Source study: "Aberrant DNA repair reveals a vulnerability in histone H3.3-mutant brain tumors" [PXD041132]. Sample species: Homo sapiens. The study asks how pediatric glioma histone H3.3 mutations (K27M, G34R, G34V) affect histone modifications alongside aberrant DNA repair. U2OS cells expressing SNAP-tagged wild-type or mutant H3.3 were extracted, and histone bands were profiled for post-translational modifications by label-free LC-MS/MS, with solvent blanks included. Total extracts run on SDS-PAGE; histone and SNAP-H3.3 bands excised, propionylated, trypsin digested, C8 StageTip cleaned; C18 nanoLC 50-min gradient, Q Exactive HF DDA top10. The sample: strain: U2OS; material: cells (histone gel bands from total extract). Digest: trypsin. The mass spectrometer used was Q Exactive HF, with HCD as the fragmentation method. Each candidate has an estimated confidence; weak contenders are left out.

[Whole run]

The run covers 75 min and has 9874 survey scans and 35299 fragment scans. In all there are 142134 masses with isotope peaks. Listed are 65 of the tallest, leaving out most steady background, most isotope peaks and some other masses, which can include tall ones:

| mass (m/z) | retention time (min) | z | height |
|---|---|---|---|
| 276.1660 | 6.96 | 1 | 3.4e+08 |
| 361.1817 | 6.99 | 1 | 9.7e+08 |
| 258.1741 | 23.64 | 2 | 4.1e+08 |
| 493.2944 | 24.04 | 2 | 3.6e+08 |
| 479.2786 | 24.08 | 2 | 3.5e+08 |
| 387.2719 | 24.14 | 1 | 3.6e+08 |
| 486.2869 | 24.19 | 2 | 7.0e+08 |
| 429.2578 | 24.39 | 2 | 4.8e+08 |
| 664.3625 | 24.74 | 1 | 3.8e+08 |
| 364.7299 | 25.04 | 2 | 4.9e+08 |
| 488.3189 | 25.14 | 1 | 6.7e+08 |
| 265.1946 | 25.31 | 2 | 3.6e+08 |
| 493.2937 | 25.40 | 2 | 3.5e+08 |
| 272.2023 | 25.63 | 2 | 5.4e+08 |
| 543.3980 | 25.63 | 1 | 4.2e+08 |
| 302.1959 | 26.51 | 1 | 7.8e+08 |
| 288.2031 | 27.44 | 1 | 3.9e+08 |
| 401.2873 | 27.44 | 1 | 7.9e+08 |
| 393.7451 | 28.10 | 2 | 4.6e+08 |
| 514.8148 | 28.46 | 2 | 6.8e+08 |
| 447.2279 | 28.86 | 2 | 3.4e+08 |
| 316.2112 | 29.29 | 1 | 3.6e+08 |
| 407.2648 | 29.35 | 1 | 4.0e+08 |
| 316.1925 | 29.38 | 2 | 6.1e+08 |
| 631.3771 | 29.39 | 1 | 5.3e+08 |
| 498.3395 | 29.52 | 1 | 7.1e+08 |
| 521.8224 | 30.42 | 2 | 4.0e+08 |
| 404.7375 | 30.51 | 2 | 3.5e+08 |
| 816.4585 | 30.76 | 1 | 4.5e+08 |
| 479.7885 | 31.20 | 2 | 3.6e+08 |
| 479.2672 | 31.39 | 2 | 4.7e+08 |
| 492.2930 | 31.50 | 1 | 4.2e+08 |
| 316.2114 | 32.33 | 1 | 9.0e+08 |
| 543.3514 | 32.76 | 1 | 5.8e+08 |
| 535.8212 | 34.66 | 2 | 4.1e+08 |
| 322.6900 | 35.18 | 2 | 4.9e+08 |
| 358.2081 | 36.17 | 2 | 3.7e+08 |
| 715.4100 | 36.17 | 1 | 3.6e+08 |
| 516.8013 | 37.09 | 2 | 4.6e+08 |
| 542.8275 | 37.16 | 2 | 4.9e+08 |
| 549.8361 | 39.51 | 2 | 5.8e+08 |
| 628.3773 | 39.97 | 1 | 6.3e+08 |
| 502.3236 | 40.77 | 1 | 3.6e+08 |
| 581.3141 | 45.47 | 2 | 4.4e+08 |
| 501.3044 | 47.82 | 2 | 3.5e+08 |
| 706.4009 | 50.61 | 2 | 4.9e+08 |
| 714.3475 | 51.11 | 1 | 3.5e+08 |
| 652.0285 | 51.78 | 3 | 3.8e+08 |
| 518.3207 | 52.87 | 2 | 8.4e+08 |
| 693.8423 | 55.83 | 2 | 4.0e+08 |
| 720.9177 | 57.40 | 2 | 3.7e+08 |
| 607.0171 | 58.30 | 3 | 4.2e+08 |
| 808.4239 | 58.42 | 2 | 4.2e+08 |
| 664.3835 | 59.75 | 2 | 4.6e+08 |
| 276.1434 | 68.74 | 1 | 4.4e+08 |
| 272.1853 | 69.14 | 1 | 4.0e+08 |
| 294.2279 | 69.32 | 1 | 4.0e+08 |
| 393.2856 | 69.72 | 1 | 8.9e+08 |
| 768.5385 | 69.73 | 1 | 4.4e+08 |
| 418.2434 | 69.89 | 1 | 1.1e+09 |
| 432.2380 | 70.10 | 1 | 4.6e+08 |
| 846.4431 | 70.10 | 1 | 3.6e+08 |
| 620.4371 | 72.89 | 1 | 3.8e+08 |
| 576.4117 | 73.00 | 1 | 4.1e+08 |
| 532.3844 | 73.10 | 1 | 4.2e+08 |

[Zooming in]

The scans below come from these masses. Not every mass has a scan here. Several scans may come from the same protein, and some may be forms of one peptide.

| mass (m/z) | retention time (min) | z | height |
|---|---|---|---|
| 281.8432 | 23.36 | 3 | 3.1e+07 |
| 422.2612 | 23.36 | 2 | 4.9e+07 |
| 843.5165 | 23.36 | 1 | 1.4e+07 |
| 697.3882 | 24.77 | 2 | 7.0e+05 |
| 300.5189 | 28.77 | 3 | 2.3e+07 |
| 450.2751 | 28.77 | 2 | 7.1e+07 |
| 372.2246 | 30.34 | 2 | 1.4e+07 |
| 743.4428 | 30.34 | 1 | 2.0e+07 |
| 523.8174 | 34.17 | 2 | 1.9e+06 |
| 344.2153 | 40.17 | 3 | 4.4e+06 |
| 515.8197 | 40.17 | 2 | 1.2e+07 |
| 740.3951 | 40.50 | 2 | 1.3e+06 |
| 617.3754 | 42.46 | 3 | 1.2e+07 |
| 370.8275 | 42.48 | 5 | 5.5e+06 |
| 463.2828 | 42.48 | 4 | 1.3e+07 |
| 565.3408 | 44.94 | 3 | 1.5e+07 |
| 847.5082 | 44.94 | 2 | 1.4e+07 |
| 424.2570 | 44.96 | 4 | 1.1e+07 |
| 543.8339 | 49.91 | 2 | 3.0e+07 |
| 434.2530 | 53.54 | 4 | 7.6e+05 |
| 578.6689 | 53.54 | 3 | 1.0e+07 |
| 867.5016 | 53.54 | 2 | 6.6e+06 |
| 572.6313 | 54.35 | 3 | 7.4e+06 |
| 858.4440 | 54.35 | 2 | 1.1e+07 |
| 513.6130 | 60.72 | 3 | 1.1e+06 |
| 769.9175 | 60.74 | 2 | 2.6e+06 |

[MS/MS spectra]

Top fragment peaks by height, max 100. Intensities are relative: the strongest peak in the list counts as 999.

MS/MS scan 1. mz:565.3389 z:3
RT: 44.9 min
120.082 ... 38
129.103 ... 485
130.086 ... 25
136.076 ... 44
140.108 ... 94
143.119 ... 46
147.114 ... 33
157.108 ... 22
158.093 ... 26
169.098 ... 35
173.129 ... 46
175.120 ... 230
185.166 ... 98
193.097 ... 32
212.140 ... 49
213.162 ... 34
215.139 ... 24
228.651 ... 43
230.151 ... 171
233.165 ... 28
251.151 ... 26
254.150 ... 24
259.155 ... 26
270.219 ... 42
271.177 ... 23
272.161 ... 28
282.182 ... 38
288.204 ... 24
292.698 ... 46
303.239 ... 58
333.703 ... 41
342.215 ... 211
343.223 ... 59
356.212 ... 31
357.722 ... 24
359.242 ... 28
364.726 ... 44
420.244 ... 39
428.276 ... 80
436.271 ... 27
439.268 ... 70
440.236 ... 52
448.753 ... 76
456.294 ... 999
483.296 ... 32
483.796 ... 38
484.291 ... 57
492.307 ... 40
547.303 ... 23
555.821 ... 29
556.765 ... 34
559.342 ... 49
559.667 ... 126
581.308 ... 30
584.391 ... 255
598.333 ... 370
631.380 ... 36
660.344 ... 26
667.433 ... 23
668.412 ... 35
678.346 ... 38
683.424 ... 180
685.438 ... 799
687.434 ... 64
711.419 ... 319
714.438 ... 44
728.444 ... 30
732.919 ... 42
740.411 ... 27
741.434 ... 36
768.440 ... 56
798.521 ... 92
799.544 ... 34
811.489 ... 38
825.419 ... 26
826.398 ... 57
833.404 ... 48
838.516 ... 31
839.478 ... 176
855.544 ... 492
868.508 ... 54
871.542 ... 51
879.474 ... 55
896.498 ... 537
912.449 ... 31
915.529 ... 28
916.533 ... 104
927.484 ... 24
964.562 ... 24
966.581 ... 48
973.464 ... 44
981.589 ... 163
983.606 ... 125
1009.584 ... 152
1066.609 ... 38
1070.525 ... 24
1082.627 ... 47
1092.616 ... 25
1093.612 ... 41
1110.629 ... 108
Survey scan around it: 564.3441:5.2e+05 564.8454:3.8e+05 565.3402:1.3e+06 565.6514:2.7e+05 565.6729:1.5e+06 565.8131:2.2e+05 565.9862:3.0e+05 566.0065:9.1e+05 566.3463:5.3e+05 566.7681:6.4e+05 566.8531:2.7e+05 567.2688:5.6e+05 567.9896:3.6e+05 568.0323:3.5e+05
Matched peaks:
- y4, 456.29
- y6, 685.44
- b8, 896.50
- y8, 855.54
- b5, 598.33
- b6, 711.42
- y5, 584.39
- y1, 175.12
- y3-NH3, 342.22
- a6, 683.42
- b7, 839.48
- int(TK), 230.15
- a9, 981.59
- b9, 1009.58
- prec-NH3+++, 559.67
- y9, 983.61
- b10, 1110.63
- a2, 185.17
- y7, 798.52
- y8++, 428.28
- b8++, 448.75
- y4-NH3, 439.27
- y6++, 343.22
- b4, 484.29
- b8-NH3, 879.47
- a8, 868.51
- b8-NH3++, 440.24
- int(TK-H2O), 212.14
- prec-H2O+++, 559.34
- y9-NH3, 966.58
- y5++, 292.70
- y4++, 228.65
- y13-NH3++, 732.92
- b10-NH3, 1093.61
- y9++, 492.31
- b7++, 420.24
- int(PAI), 282.18
- y9-NH3++, 483.80
- y13++, 741.43
- y6-NH3, 668.41
- int(PA), 169.10
- b2, 213.16
- y9-H2O++, 483.30
- b6++, 356.21
- y8-NH3, 838.52
- b5-NH3, 581.31
- b10++, 555.82
- int(GIT), 272.16
- y3, 359.24
- y1-NH3, 158.09
- b10-H2O, 1092.62
- y2, 288.20
- int(GIT-H2O), 254.15
- int(IT), 215.14
- y2-NH3, 271.18
- b10-NH3++, 547.30
- y6-H2O, 667.43
- y1-H2O, 157.11
Top candidate: VLRDNIQGITKPAIR
P(correct): 0.99
Protein: Histone H4 (H4C1, P62805)

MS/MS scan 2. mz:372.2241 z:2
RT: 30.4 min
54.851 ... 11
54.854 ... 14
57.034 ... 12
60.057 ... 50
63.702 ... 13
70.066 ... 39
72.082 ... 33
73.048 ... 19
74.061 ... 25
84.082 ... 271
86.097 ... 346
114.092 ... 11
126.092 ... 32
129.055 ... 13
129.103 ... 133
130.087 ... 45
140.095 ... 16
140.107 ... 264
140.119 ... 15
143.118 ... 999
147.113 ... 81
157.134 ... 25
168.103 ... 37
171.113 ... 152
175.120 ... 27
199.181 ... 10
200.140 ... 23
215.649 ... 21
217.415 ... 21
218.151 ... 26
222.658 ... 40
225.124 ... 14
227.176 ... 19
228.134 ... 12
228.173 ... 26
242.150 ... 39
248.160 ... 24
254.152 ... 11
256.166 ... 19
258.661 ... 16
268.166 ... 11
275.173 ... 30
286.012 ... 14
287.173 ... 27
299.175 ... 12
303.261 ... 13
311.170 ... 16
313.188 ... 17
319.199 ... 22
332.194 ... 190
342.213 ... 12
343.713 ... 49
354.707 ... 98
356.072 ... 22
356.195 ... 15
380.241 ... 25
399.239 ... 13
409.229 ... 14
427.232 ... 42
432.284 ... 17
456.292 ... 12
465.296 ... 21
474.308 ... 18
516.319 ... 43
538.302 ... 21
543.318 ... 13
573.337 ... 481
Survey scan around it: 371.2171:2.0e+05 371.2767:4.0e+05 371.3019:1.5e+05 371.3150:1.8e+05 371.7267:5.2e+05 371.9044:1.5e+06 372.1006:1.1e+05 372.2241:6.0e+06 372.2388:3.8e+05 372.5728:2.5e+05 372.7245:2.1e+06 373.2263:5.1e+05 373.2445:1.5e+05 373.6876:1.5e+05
Matched peaks:
- a2, 143.12
- y6, 573.34
- immonium L/I, 86.10
- immonium K-NH3, 84.08
- y4, 332.19
- b2, 171.11
- y1-H2O, 129.10
- y1, 147.11
- y7++, 343.71
- y1-NH3, 130.09
- y5, 516.32
- int(GK[Propionyl]), 242.15
- y3, 275.17
- y6++, 287.17
- y2, 218.15
- a3, 200.14
- y5++, 258.66
- int(GK[Propionyl]GG), 356.20
- b3, 228.13
- b7++, 299.18
Top candidate: GLGK[Propionyl]GGAK
P(correct): 0.90
Protein: Histone H4 (H4C1, P62805) (or a close relative)

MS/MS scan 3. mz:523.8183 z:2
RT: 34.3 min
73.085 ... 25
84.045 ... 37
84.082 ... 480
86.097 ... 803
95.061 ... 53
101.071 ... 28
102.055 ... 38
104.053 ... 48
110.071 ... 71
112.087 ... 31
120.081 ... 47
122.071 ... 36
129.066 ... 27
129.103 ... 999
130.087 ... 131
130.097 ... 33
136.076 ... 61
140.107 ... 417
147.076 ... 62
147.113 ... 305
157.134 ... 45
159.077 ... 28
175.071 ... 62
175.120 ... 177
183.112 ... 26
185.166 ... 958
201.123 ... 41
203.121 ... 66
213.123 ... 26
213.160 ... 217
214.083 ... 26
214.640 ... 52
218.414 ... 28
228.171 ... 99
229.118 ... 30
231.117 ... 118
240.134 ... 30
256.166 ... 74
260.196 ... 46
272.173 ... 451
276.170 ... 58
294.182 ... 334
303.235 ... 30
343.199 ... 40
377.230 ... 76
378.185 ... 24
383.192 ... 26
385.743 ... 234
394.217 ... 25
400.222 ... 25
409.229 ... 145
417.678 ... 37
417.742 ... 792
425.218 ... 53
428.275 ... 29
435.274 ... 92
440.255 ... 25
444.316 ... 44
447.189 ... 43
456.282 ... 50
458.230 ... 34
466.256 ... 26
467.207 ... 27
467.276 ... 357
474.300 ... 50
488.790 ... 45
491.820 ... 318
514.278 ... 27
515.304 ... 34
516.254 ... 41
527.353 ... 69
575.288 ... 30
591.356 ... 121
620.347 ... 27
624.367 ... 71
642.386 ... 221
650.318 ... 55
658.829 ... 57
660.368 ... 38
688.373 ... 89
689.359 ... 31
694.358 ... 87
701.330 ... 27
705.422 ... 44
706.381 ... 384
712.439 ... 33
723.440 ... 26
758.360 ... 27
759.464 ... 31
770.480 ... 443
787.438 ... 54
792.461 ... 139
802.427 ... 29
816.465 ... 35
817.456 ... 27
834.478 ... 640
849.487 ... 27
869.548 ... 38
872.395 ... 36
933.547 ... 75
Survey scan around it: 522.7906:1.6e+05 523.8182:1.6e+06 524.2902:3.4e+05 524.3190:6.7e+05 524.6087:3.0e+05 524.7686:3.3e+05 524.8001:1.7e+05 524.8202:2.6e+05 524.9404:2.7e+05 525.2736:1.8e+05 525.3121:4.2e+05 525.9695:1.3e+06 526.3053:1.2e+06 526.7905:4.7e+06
Matched peaks:
- y1-H2O, 129.10
- a2, 185.17
- immonium L/I, 86.10
- y6++, 417.74
- y6, 834.48
- immonium K-NH3, 84.08
- y6-CH4SO, 770.48
- y5, 706.38
- y7++, 467.28
- prec-CH4SO++, 491.82
- y1, 147.11
- y6-CH4SO++, 385.74
- y5-CH4SO, 642.39
- b2, 213.16
- y6-NH3++, 409.23
- y1-NH3, 130.09
- y4, 591.36
- int(VK), 228.17
- y7-CH4SO++, 435.27
- y5-H2O, 688.37
- y7, 933.55
- y4-CH4SO, 527.35
- b6, 787.44
- b4, 456.28
- immonium M, 104.05
- y2, 260.20
- y3, 444.32
- int(DM[Oxidation]K[Propionyl]), 447.19
- int(VKD), 343.20
- y7-CH4SO, 869.55
- y6-H2O, 816.47
- prec-NH3++, 515.30
- y5-NH3, 689.36
- int(KDM[Oxidation]K[Propionyl]), 575.29
- y6-NH3, 817.46
- b6-CH4SO, 723.44
Top candidate: LVKDM[Oxidation]K[Propionyl]IK
P(correct): 0.90
Protein: Small ribosomal subunit protein uS5 (RPS2, P15880)

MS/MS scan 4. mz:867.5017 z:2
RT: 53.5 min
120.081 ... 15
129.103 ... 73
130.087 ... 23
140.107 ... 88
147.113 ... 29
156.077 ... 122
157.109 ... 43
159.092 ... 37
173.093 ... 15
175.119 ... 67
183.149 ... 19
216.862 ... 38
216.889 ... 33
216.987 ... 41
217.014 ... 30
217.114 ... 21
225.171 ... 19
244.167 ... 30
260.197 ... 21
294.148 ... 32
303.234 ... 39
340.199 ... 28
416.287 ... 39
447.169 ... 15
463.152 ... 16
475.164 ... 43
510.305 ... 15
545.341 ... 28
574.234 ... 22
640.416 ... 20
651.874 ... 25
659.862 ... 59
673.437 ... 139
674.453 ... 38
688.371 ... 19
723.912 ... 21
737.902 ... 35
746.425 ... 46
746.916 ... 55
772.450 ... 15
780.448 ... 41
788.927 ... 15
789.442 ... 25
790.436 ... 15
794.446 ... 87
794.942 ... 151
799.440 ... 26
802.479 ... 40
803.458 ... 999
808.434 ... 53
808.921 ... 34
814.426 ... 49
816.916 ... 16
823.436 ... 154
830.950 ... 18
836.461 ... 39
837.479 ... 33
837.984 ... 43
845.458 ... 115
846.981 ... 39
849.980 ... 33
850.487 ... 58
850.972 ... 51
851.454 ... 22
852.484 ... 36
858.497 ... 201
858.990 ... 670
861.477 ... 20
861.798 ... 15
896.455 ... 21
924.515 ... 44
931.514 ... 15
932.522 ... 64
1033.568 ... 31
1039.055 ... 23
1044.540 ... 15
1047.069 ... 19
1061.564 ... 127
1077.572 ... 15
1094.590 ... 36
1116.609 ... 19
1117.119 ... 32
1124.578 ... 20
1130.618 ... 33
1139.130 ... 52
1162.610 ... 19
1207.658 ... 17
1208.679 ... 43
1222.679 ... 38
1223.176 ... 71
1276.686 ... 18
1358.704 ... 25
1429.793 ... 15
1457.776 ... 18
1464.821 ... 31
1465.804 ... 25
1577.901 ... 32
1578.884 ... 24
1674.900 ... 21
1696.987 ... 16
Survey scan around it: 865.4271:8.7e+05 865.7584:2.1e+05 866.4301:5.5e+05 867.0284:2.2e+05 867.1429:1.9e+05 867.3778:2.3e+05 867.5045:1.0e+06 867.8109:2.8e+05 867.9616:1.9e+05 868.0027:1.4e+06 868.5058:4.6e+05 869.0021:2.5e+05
Matched peaks:
- prec-NH3++, 858.99
- prec-H2O++, 858.50
- b14++ M+1, 794.94
- y6, 673.44
- b9, 1061.56
- b14++, 794.45
- y1-H2O, 129.10
- b8, 932.52
- b11++, 659.86
- y14-H2O++, 780.45
- y7, 802.48
- y4, 416.29
- y9, 1094.59
- b13++, 737.90
- y14, 1577.90
- y13, 1464.82
- a9, 1033.57
- y1, 147.11
- b3-NH3, 340.20
- y14++, 789.44
- b12-NH3, 1358.70
- y11-H2O++, 651.87
- y1-NH3, 130.09
- y2, 260.20
- b6, 640.42
- b10, 1162.61
- b12++, 688.37
- b13-NH3, 1457.78
- y10, 1207.66
- y8, 931.51
- b5-NH3, 510.31
- y9-NH3, 1077.57
- b9-NH3, 1044.54
Top candidate: RISGLIYEETRGVLK
P(correct): 0.99
Protein: Histone H4 (H4C1, P62805)

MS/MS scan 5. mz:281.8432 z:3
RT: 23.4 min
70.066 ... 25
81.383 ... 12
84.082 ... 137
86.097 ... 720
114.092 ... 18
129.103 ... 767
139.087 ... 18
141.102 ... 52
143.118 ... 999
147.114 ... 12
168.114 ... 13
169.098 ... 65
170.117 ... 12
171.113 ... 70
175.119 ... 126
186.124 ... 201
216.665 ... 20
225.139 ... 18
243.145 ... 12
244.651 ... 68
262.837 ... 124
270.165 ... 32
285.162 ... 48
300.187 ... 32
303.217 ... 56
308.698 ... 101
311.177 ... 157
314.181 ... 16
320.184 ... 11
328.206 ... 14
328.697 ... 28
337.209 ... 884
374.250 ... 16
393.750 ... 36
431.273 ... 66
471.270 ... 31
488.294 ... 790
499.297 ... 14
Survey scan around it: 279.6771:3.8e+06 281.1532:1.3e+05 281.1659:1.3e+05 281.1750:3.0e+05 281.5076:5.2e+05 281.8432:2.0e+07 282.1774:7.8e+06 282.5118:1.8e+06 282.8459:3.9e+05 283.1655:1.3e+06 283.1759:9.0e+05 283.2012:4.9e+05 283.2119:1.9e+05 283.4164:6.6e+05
Compared with scan 2, the neutral mass is about 100.07 Da heavier. Recurring here: that scan's b2. Shifted by that mass, divided by the ion's charge: scan 2's y5++ to 308.70 (y6++ here), y6++ to 337.21 (y7++ here), y7++ to 393.75 (y8++ here).
Matched peaks:
- a2, 143.12
- y7++, 337.21
- y5, 488.29
- immonium L/I, 86.10
- int(GK), 186.12
- immonium K-NH3, 84.08
- y1, 175.12
- y8+++, 262.84
- y6++, 308.70
- b2, 171.11
- y5++, 244.65
- y4, 431.27
- y2, 303.22
- y8++, 393.75
- y6-NH3++, 300.19
- y5-NH3, 471.27
- y7-NH3++, 328.70
- y3, 374.25
- int(KGGA), 314.18
- int(GKG), 243.15
Top candidate: GLGKGGAKR
P(correct): 0.99
Protein: Histone H4 (H4C1, P62805)

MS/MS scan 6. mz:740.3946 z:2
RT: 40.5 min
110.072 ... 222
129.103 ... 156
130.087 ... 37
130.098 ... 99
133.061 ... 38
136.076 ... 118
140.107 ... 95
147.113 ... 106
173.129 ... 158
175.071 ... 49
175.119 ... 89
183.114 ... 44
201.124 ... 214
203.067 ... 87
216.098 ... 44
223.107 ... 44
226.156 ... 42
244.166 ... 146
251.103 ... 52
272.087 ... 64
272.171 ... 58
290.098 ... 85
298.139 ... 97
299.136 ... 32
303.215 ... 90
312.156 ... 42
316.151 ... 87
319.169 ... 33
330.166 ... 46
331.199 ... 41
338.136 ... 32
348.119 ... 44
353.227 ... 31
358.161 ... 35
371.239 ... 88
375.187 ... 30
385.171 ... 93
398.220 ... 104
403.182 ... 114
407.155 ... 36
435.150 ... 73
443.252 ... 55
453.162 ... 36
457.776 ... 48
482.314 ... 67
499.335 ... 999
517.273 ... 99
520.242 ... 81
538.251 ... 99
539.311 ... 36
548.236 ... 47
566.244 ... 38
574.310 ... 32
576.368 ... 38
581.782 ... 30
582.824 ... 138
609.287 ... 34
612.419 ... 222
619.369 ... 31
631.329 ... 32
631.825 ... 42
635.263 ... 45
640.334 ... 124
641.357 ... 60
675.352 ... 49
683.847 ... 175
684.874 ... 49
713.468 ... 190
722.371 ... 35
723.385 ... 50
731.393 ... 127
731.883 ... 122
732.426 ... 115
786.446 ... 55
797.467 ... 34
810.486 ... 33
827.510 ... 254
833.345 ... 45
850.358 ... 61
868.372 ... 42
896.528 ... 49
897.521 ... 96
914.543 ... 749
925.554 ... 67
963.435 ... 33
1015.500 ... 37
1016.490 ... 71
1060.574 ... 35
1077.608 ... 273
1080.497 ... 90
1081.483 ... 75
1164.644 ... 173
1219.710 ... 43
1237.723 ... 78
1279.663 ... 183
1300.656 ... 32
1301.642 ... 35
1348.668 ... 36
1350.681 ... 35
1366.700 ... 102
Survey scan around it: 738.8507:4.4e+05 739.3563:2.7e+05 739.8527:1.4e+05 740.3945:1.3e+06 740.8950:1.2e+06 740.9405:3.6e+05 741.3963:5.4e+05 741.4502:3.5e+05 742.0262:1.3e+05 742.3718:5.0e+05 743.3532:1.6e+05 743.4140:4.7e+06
Matched peaks:
- y4, 499.34
- y8, 914.54
- y9, 1077.61
- y7, 827.51
- y5, 612.42
- b2, 201.12
- y6, 713.47
- y11, 1279.66
- y12++, 683.85
- y10, 1164.64
- a2, 173.13
- y1-H2O, 129.10
- y10++, 582.82
- prec-H2O++, 731.39
- y11++, 640.33
- prec-NH3++, 731.88
- immonium Y, 136.08
- b4, 403.18
- y1, 147.11
- y12, 1366.70
- a5, 538.25
- b3-H2O, 298.14
- y8-NH3, 897.52
- b4-H2O, 385.17
- y2, 303.22
- b3, 316.15
- int(SD), 203.07
- int(SDS), 290.10
- y4-NH3, 482.31
- int(SDS-H2O), 272.09
- b8-H2O, 850.36
- int(SY), 251.10
- int(SD-CO), 175.07
- y8-H2O, 896.53
- y8++, 457.78
- b5-H2O, 548.24
- b6-H2O, 635.26
- int(NT), 216.10
- int(SY-CO), 223.11
- b2-H2O, 183.11
- y11-NH3++, 631.83
- b8, 868.37
- b5, 566.24
- y1-NH3, 130.09
- y9++, 539.31
- int(SDSY), 453.16
- y9-NH3, 1060.57
- b9-H2O, 963.44
- y7-NH3, 810.49
- y11-H2O++, 631.33
- y10-NH3++, 574.31
- int(SYS), 338.14
- int(PVR), 353.23
- a4, 375.19
Top candidate: LSDSYSNTLPVRK
P(correct): 0.99
Protein: BAR/IMD domain-containing adapter protein 2 (BAIAP2, Q9UQB8)

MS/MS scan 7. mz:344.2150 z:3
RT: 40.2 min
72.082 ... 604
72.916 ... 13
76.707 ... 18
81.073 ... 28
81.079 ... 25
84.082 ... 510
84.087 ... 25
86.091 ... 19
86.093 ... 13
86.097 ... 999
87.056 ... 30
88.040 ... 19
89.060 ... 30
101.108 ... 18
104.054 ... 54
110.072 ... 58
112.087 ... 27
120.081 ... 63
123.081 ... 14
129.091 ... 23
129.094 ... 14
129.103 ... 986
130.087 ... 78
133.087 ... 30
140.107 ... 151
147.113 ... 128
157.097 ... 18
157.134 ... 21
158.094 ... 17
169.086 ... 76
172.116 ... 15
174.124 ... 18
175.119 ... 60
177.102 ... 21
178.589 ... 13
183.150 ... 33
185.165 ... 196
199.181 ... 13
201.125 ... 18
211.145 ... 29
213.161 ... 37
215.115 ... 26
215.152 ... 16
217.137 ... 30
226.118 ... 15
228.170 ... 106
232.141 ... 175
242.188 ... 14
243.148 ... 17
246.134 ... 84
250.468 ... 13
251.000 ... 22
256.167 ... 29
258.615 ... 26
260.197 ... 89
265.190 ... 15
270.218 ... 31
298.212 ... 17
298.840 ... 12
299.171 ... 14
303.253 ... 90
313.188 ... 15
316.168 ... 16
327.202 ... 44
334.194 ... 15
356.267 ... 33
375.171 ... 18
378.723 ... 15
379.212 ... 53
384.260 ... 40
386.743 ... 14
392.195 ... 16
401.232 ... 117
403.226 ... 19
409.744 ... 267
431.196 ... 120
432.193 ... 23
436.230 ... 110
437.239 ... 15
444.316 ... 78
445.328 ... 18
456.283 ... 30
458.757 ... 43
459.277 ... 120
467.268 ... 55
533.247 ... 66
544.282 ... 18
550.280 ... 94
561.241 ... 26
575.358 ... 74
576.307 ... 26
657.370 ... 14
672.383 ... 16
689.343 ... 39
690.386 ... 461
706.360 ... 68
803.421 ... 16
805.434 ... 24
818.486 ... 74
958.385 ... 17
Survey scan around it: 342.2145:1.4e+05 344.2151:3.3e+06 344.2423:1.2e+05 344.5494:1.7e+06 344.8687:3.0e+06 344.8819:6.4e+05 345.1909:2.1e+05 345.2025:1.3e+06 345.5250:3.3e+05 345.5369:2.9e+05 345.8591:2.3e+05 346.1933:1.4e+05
Compared with scan 3, the neutral mass is about 16.00 Da lighter. The peaks in common include that scan's b2, b4, y1, y2 and y3. Shifted by that mass, divided by the ion's charge: scan 3's y4 to 575.36, y5 to 690.39, y6 to 818.49, y6++ to 409.74, y7++ to 459.28.
Matched peaks:
- immonium L/I, 86.10
- y1-H2O, 129.10
- immonium V, 72.08
- immonium K-NH3, 84.08
- y5, 690.39
- y6++, 409.74
- a2, 185.17
- y1, 147.11
- int(DMK[Propionyl]), 431.20
- y7++, 459.28
- y6-NH3++, 401.23
- int(VK), 228.17
- y2, 260.20
- y1-NH3, 130.09
- y3, 444.32
- y4, 575.36
- y6, 818.49
- immonium M, 104.05
- b2, 213.16
- int(K[Propionyl]I-CO), 270.22
- b4, 456.28
- immonium D, 88.04
- int(KDM), 375.17
- int(DMK[Propionyl]I), 544.28
- immonium K, 101.11
- int(K[Propionyl]I), 298.21
- int(MK[Propionyl]), 316.17
- y5-H2O, 672.38
- y2-H2O, 242.19
Top candidate: LVKDMK[Propionyl]IK
P(correct): 0.90
Protein: Small ribosomal subunit protein uS5 (RPS2, P15880)

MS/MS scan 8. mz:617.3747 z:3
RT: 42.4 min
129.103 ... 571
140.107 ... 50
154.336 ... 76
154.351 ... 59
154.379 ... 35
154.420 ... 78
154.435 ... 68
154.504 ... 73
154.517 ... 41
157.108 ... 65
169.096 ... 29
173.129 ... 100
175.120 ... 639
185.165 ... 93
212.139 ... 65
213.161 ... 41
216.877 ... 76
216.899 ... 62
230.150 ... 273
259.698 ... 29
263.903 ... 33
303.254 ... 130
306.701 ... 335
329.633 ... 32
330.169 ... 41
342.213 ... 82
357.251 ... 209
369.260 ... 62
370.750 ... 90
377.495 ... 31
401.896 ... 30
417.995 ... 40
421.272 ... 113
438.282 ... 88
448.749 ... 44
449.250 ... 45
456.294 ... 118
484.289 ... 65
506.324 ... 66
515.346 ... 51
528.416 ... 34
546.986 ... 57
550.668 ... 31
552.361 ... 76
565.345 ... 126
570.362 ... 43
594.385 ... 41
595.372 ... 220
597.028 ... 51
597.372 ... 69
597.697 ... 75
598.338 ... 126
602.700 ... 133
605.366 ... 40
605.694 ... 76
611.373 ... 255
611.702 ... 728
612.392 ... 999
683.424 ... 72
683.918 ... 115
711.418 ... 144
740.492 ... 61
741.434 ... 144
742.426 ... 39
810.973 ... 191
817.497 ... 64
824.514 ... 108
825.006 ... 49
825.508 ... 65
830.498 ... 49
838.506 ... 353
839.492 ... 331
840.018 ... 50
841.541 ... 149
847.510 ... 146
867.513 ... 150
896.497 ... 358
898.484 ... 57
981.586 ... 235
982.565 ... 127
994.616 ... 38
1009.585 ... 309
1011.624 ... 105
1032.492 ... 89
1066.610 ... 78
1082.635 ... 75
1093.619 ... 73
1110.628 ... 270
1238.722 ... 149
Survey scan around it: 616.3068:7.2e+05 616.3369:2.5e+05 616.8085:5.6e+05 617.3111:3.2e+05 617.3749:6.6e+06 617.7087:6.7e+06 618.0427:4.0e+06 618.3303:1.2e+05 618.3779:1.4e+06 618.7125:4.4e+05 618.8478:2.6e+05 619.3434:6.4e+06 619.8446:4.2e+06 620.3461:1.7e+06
Relative to scan 1, this peptide measures about 156.11 Da heavier. Recurring here: that scan's b4, b5, b6, b8, b8++, b9, b10 and y1. Shifted by that mass, divided by the ion's charge: that scan's y3 to 515.35 (y4 here), y4 to 612.39 (y5 here), y4++ to 306.70 (y5++ here), y5 to 740.49 (y6 here), y5++ to 370.75 (y6++ here).
Matched peaks:
- y5, 612.39
- prec-NH3+++, 611.70
- y1, 175.12
- b8, 896.50
- b15++, 838.51
- y5++, 306.70
- b9, 1009.59
- int(TK), 230.15
- b10, 1110.63
- prec-H2O+++, 611.37
- a9, 981.59
- y5-NH3, 595.37
- y14-NH3++, 810.97
- y15-NH3++, 867.51
- y7, 841.54
- b11, 1238.72
- b6, 711.42
- y13++, 741.43
- b5, 598.34
- a4, 456.29
- y12++, 683.92
- y7++, 421.27
- y7-NH3, 824.51
- a2, 185.17
- y6++, 370.75
- int(PAIR), 438.28
- a10, 1082.64
- b10-NH3, 1093.62
- a6, 683.42
- y9++, 506.32
- b4, 484.29
- y1-H2O, 157.11
- int(TK-H2O), 212.14
- b3, 369.26
- y6, 740.49
- y4, 515.35
- b8++ M+1, 449.25
- b8++, 448.75
- y10++, 570.36
- b2, 213.16
- y9-NH3, 994.62
- int(PA), 169.10
Top candidate: VLRDNIQGITKPAIRR
P(correct): 0.99
Protein: Histone H4 (H4C1, P62805)

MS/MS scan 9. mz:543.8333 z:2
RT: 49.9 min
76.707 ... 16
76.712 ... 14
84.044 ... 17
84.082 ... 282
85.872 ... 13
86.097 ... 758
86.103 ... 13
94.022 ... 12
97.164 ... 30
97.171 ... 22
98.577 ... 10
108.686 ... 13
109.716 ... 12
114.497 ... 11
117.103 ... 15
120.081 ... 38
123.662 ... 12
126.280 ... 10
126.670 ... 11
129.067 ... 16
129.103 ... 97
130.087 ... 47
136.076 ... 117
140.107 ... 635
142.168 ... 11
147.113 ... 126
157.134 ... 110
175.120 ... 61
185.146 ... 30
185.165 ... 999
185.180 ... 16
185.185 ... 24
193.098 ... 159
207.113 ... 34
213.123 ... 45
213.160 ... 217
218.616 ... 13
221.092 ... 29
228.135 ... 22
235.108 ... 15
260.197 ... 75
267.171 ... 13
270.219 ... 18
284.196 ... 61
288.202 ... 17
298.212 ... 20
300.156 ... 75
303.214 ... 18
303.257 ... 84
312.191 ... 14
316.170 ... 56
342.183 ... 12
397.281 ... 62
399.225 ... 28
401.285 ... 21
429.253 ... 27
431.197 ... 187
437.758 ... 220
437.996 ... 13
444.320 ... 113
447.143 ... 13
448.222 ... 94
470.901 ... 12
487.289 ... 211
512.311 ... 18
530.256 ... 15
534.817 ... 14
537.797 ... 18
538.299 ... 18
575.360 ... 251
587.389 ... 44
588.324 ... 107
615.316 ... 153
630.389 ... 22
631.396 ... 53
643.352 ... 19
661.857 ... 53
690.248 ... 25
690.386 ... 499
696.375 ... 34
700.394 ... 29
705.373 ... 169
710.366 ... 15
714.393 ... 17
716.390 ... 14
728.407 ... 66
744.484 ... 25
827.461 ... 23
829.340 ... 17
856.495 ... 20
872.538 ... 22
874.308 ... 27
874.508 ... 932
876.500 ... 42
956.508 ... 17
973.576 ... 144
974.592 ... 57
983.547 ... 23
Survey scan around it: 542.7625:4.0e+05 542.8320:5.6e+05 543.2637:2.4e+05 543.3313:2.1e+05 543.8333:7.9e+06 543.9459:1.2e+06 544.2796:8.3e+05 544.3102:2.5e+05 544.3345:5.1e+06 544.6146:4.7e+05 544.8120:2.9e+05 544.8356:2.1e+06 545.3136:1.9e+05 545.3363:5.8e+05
Relative to scan 7, this peptide measures about 56.03 Da heavier. Shared peaks include that scan's b2, y1, y2, y3, y4 and y5. Moved by the same mass, divided by the ion's charge: scan 7's b4 to 512.31, y6 to 874.51, y6++ to 437.76, y7++ to 487.29.
Matched peaks:
- a2, 185.17
- y6, 874.51
- immonium L/I, 86.10
- y5, 690.39
- immonium K-NH3, 84.08
- y4, 575.36
- y6++, 437.76
- b2, 213.16
- y7++, 487.29
- int(K[Propionyl]DM), 431.20
- int(K[Propionyl]DMK[Propionyl]), 615.32
- y7, 973.58
- y1, 147.11
- y3, 444.32
- y1-H2O, 129.10
- y2, 260.20
- int(K[Propionyl]D), 300.16
- b3, 397.28
- int(VK[Propionyl]), 284.20
- int(MK[Propionyl]), 316.17
- y1-NH3, 130.09
- int(VK[Propionyl]D), 399.23
- int(MK[Propionyl]I), 429.25
- int(K[Propionyl]I), 298.21
- y6-H2O, 856.50
- b5, 643.35
- int(K[Propionyl]I-CO), 270.22
- b4, 512.31
Top candidate: LVK[Propionyl]DMK[Propionyl]IK
P(correct): 0.90
Protein: Small ribosomal subunit protein uS5 (RPS2, P15880)

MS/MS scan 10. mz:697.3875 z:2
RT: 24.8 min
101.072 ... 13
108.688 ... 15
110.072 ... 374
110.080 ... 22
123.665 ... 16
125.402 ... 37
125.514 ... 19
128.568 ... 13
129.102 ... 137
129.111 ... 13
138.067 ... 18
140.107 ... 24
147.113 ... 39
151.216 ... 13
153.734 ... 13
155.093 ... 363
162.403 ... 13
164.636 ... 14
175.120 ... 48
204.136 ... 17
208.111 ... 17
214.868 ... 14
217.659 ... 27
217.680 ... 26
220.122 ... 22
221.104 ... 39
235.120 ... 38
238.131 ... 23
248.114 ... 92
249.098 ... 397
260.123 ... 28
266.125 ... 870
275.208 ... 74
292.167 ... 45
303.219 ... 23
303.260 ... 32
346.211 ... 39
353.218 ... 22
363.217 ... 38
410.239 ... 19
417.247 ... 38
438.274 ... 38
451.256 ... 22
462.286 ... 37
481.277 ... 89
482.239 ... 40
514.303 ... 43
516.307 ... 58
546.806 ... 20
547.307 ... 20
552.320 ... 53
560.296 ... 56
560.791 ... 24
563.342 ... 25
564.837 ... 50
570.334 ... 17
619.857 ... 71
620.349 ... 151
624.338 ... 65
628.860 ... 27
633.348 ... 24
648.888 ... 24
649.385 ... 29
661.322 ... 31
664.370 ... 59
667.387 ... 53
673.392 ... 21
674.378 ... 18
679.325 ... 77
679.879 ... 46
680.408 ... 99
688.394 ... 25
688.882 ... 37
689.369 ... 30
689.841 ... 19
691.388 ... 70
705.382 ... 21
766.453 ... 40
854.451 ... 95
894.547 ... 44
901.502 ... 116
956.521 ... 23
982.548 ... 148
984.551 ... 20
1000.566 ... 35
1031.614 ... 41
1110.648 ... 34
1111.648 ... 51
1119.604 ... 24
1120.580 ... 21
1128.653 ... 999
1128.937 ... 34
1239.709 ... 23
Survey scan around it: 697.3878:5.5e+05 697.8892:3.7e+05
Matched peaks:
- y9, 1128.65
- b2, 266.13
- b2-NH3, 249.10
- immonium H, 110.07
- y10-NH3++, 620.35
- y1-H2O, 129.10
- b2-H2O, 248.11
- y2, 275.21
- y10-H2O++, 619.86
- b10++, 624.34
- y8++, 516.31
- b9++, 560.30
- y5, 667.39
- y9-NH3, 1111.65
- y9++, 564.84
- int(YK), 292.17
- y7, 894.55
- y8, 1031.61
- y6, 766.45
- b4-H2O, 482.24
- y1, 147.11
- y3, 438.27
- int(PHK), 363.22
- int(PH), 235.12
- int(PHKV), 462.29
- prec-NH3++, 688.88
- y9-H2O, 1110.65
- y10++, 628.86
- prec-H2O++, 688.39
- b8, 956.52
- y10-NH3, 1239.71
- a2, 238.13
- immonium Q, 101.07
Top candidate: HQPHKVTQYKK
P(correct): 0.99
Protein: Ribosomal protein eL42-like (RPL36AL, Q969Q0) (or a close relative)

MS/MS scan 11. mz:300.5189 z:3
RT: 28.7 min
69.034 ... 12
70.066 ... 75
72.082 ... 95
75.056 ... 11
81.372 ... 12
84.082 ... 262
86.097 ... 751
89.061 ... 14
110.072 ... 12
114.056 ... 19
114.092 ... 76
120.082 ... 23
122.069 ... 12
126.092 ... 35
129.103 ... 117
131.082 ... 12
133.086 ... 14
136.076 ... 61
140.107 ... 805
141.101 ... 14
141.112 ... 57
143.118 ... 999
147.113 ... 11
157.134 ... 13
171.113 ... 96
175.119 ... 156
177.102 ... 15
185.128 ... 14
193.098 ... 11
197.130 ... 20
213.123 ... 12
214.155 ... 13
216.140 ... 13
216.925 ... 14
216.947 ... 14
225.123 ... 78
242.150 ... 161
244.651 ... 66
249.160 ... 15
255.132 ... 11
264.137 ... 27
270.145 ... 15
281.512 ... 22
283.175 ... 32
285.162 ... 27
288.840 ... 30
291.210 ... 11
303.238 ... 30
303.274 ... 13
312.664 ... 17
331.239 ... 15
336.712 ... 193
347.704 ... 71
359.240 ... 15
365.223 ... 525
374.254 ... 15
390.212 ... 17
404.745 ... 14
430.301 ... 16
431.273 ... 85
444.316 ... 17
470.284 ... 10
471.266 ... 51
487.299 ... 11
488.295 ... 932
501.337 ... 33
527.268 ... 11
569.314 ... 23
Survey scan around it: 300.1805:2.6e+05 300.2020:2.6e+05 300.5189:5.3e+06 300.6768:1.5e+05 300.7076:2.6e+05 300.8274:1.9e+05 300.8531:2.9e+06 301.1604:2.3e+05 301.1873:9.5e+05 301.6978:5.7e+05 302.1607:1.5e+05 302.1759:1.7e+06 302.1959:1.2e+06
Against scan 5, the neutral mass is about 56.03 Da heavier. The peaks in common include scan 5's b2, y1, y3, y4, y5 and y5++. Moved by the same mass, divided by the ion's charge: that scan's y6++ to 336.71, y7++ to 365.22, y8+++ to 281.51.
Matched peaks:
- a2, 143.12
- y5, 488.30
- immonium L/I, 86.10
- y7++, 365.22
- immonium K-NH3, 84.08
- y6++, 336.71
- int(GK[Propionyl]), 242.15
- y1, 175.12
- b2, 171.11
- y4, 431.27
- y5++, 244.65
- y5-NH3, 471.27
- y8+++, 281.51
- y3, 374.25
- y4++, 216.14
- int(GK[Propionyl]-CO), 214.16
Top candidate: GLGK[Propionyl]GGAKR
P(correct): 0.90
Protein: Histone H4 (H4C1, P62805)

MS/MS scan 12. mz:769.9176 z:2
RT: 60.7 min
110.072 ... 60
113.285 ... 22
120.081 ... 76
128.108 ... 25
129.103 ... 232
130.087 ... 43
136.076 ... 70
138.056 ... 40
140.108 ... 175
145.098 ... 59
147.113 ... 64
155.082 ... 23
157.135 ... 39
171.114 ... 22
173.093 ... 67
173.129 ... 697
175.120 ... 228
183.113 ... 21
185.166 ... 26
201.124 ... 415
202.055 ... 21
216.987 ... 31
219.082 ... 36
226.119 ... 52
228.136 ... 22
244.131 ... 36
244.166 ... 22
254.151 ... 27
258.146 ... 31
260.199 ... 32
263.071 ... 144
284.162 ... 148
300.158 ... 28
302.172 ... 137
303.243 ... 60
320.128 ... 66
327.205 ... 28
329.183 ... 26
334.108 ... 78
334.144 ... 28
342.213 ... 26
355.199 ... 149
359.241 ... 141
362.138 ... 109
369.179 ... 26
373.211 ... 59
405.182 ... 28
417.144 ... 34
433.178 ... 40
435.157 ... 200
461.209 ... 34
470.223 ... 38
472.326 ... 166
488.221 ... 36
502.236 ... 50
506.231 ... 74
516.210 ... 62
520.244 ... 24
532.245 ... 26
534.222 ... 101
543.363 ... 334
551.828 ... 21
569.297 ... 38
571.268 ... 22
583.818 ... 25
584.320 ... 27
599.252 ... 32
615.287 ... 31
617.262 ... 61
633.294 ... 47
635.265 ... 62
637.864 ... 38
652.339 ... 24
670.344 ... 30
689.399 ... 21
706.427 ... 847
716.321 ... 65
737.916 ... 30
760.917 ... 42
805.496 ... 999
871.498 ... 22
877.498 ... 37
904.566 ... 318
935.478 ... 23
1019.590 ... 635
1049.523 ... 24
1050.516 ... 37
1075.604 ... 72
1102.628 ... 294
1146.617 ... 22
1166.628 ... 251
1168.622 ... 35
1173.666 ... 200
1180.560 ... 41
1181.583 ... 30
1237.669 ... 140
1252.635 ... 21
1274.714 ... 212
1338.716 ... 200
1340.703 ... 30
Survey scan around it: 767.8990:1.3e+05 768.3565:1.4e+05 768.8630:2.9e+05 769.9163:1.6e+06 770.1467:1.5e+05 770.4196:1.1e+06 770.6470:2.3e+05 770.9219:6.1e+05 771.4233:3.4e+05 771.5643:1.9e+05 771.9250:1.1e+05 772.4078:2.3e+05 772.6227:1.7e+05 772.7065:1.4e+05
Matched peaks:
- y6, 805.50
- y5, 706.43
- a2, 173.13
- y8, 1019.59
- b2, 201.12
- y4, 543.36
- y7, 904.57
- y9-CH4SO, 1102.63
- y9, 1166.63
- y1, 175.12
- y11-CH4SO, 1274.71
- int(TAM[Oxidation]D), 435.16
- y10-CH4SO, 1173.67
- y11, 1338.72
- y3, 472.33
- b4-H2O, 355.20
- b3-H2O, 284.16
- int(M[Oxidation]D), 263.07
- y2, 359.24
- y10, 1237.67
- b3, 302.17
- int(M[Oxidation]DV), 362.14
- int(AM[Oxidation]D), 334.11
- immonium Y, 136.08
- int(TA), 173.09
- int(TAM[Oxidation]), 320.13
- b6-H2O, 617.26
- b4, 373.21
- int(TA-CO), 145.10
- b5-H2O, 502.24
- prec-H2O++, 760.92
- int(AM[Oxidation]DV), 433.18
- int(AM[Oxidation]), 219.08
- int(M[Oxidation]DVV), 461.21
- b7-CH4SO, 670.34
- prec-CH4SO++, 737.92
- y9++ M+1, 584.32
- y2-NH3, 342.21
- y9++, 583.82
- b5, 520.24
- int(TA-H2O), 155.08
- b2-H2O, 183.11
- y5-NH3, 689.40
Top candidate: TVTAM[Oxidation]DVVYALK[Propionyl]R
P(correct): 0.90
Protein: Histone H4 (H4C1, P62805)

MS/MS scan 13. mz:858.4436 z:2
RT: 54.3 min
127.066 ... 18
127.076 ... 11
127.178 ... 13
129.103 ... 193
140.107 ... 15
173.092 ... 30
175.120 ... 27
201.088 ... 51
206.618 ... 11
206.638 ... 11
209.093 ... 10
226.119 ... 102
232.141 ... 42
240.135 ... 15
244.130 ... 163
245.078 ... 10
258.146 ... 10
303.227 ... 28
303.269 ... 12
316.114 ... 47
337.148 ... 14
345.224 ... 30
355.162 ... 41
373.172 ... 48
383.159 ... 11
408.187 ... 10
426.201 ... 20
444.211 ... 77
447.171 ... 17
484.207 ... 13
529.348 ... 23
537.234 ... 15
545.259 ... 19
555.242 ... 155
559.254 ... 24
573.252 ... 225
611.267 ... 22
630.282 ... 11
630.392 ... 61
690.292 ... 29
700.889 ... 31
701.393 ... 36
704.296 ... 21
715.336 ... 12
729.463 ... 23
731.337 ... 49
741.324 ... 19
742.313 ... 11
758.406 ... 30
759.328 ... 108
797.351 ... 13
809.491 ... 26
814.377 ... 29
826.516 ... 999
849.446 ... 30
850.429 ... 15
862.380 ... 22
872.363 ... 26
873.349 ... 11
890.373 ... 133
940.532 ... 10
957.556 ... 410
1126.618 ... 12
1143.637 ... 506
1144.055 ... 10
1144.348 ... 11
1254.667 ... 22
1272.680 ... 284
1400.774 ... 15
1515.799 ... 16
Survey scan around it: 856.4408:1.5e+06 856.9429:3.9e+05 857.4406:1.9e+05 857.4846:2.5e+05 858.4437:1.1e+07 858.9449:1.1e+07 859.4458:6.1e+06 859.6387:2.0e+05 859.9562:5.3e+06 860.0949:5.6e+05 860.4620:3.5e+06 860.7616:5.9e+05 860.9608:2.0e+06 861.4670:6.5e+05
Matched peaks:
- y7, 826.52
- y9, 1143.64
- y8, 957.56
- y10, 1272.68
- b5, 573.25
- int(DK), 244.13
- b5-H2O, 555.24
- b7, 890.37
- b6, 759.33
- b4, 444.21
- y5, 630.39
- b2, 201.09
- a6, 731.34
- int(EDK), 373.17
- b3, 316.11
- y2, 232.14
- int(EDK-H2O), 355.16
- y11++ M+1, 701.39
- y11++, 700.89
- a2, 173.09
- y12++, 758.41
- prec-H2O++, 849.45
- y3, 345.22
- y1, 175.12
- b7-H2O, 872.36
- y7-NH3, 809.49
- int(DKEW), 559.25
- y6, 729.46
- y4, 529.35
- a7, 862.38
- y10-H2O, 1254.67
- b4-H2O, 426.20
- a5, 545.26
- b6-H2O, 741.32
- int(EWM), 447.17
- y12, 1515.80
- y11, 1400.77
- int(KE-H2O), 240.14
- y9-NH3, 1126.62
- b6-NH3, 742.31
- b7-NH3, 873.35
- y8-NH3, 940.53
- int(ED), 245.08
- int(KE), 258.15
Top candidate: AEDKEWMPVTK[Propionyl]LGR
P(correct): 0.90
Protein: Small ribosomal subunit protein uS5 (RPS2, P15880)

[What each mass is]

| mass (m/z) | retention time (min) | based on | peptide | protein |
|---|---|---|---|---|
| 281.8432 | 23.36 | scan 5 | GLGKGGAKR | H4C1 |
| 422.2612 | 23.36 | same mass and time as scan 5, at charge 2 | GLGKGGAKR | H4C1 |
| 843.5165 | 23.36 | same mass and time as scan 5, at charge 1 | GLGKGGAKR | H4C1 |
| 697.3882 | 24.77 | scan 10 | HQPHKVTQYKK | RPL36AL (or a close relative) |
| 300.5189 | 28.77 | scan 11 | GLGK[Propionyl]GGAKR | H4C1 |
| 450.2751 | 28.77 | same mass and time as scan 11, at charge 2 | GLGK[Propionyl]GGAKR | H4C1 |
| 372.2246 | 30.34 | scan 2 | GLGK[Propionyl]GGAK | H4C1 (or a close relative) |
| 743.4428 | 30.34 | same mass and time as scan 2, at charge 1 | GLGK[Propionyl]GGAK | H4C1 (or a close relative) |
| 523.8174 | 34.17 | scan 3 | LVKDM[Oxidation]K[Propionyl]IK | RPS2 |
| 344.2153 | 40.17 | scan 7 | LVKDMK[Propionyl]IK | RPS2 |
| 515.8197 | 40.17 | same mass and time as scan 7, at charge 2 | LVKDMK[Propionyl]IK | RPS2 |
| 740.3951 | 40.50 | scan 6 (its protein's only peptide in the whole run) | LSDSYSNTLPVRK | BAIAP2 (rests on one peptide) |
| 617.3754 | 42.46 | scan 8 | VLRDNIQGITKPAIRR | H4C1 |
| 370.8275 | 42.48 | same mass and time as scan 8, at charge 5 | VLRDNIQGITKPAIRR | H4C1 |
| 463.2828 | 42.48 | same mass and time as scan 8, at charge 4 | VLRDNIQGITKPAIRR | H4C1 |
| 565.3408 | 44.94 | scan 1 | VLRDNIQGITKPAIR | H4C1 |
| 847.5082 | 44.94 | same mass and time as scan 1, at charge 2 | VLRDNIQGITKPAIR | H4C1 |
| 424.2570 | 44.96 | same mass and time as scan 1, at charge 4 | VLRDNIQGITKPAIR | H4C1 |
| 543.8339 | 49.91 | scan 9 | LVK[Propionyl]DMK[Propionyl]IK | RPS2 |
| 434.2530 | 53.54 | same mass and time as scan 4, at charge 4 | RISGLIYEETRGVLK | H4C1 |
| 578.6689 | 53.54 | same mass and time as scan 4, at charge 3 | RISGLIYEETRGVLK | H4C1 |
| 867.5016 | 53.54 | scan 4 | RISGLIYEETRGVLK | H4C1 |
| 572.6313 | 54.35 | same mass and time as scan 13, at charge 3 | AEDKEWMPVTK[Propionyl]LGR | RPS2 |
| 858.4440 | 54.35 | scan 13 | AEDKEWMPVTK[Propionyl]LGR | RPS2 |
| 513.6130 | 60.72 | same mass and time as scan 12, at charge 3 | TVTAM[Oxidation]DVVYALK[Propionyl]R | H4C1 |
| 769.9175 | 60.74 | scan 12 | TVTAM[Oxidation]DVVYALK[Propionyl]R | H4C1 |

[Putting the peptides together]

- Scans 1, 2, 4, 5, 8, 11 and 12: 6 peptides of Histone H4 (H4C1, P62805). These scans cover residues 10-18, 22-37, 46-60 and 81-93 of its 103 residues. 1 of the peptides could also come from a close relative.
- Scans 3, 7, 9 and 13: 2 peptides of Small ribosomal subunit protein uS5 (RPS2, P15880). These scans cover residues 55-76 of its 293 residues.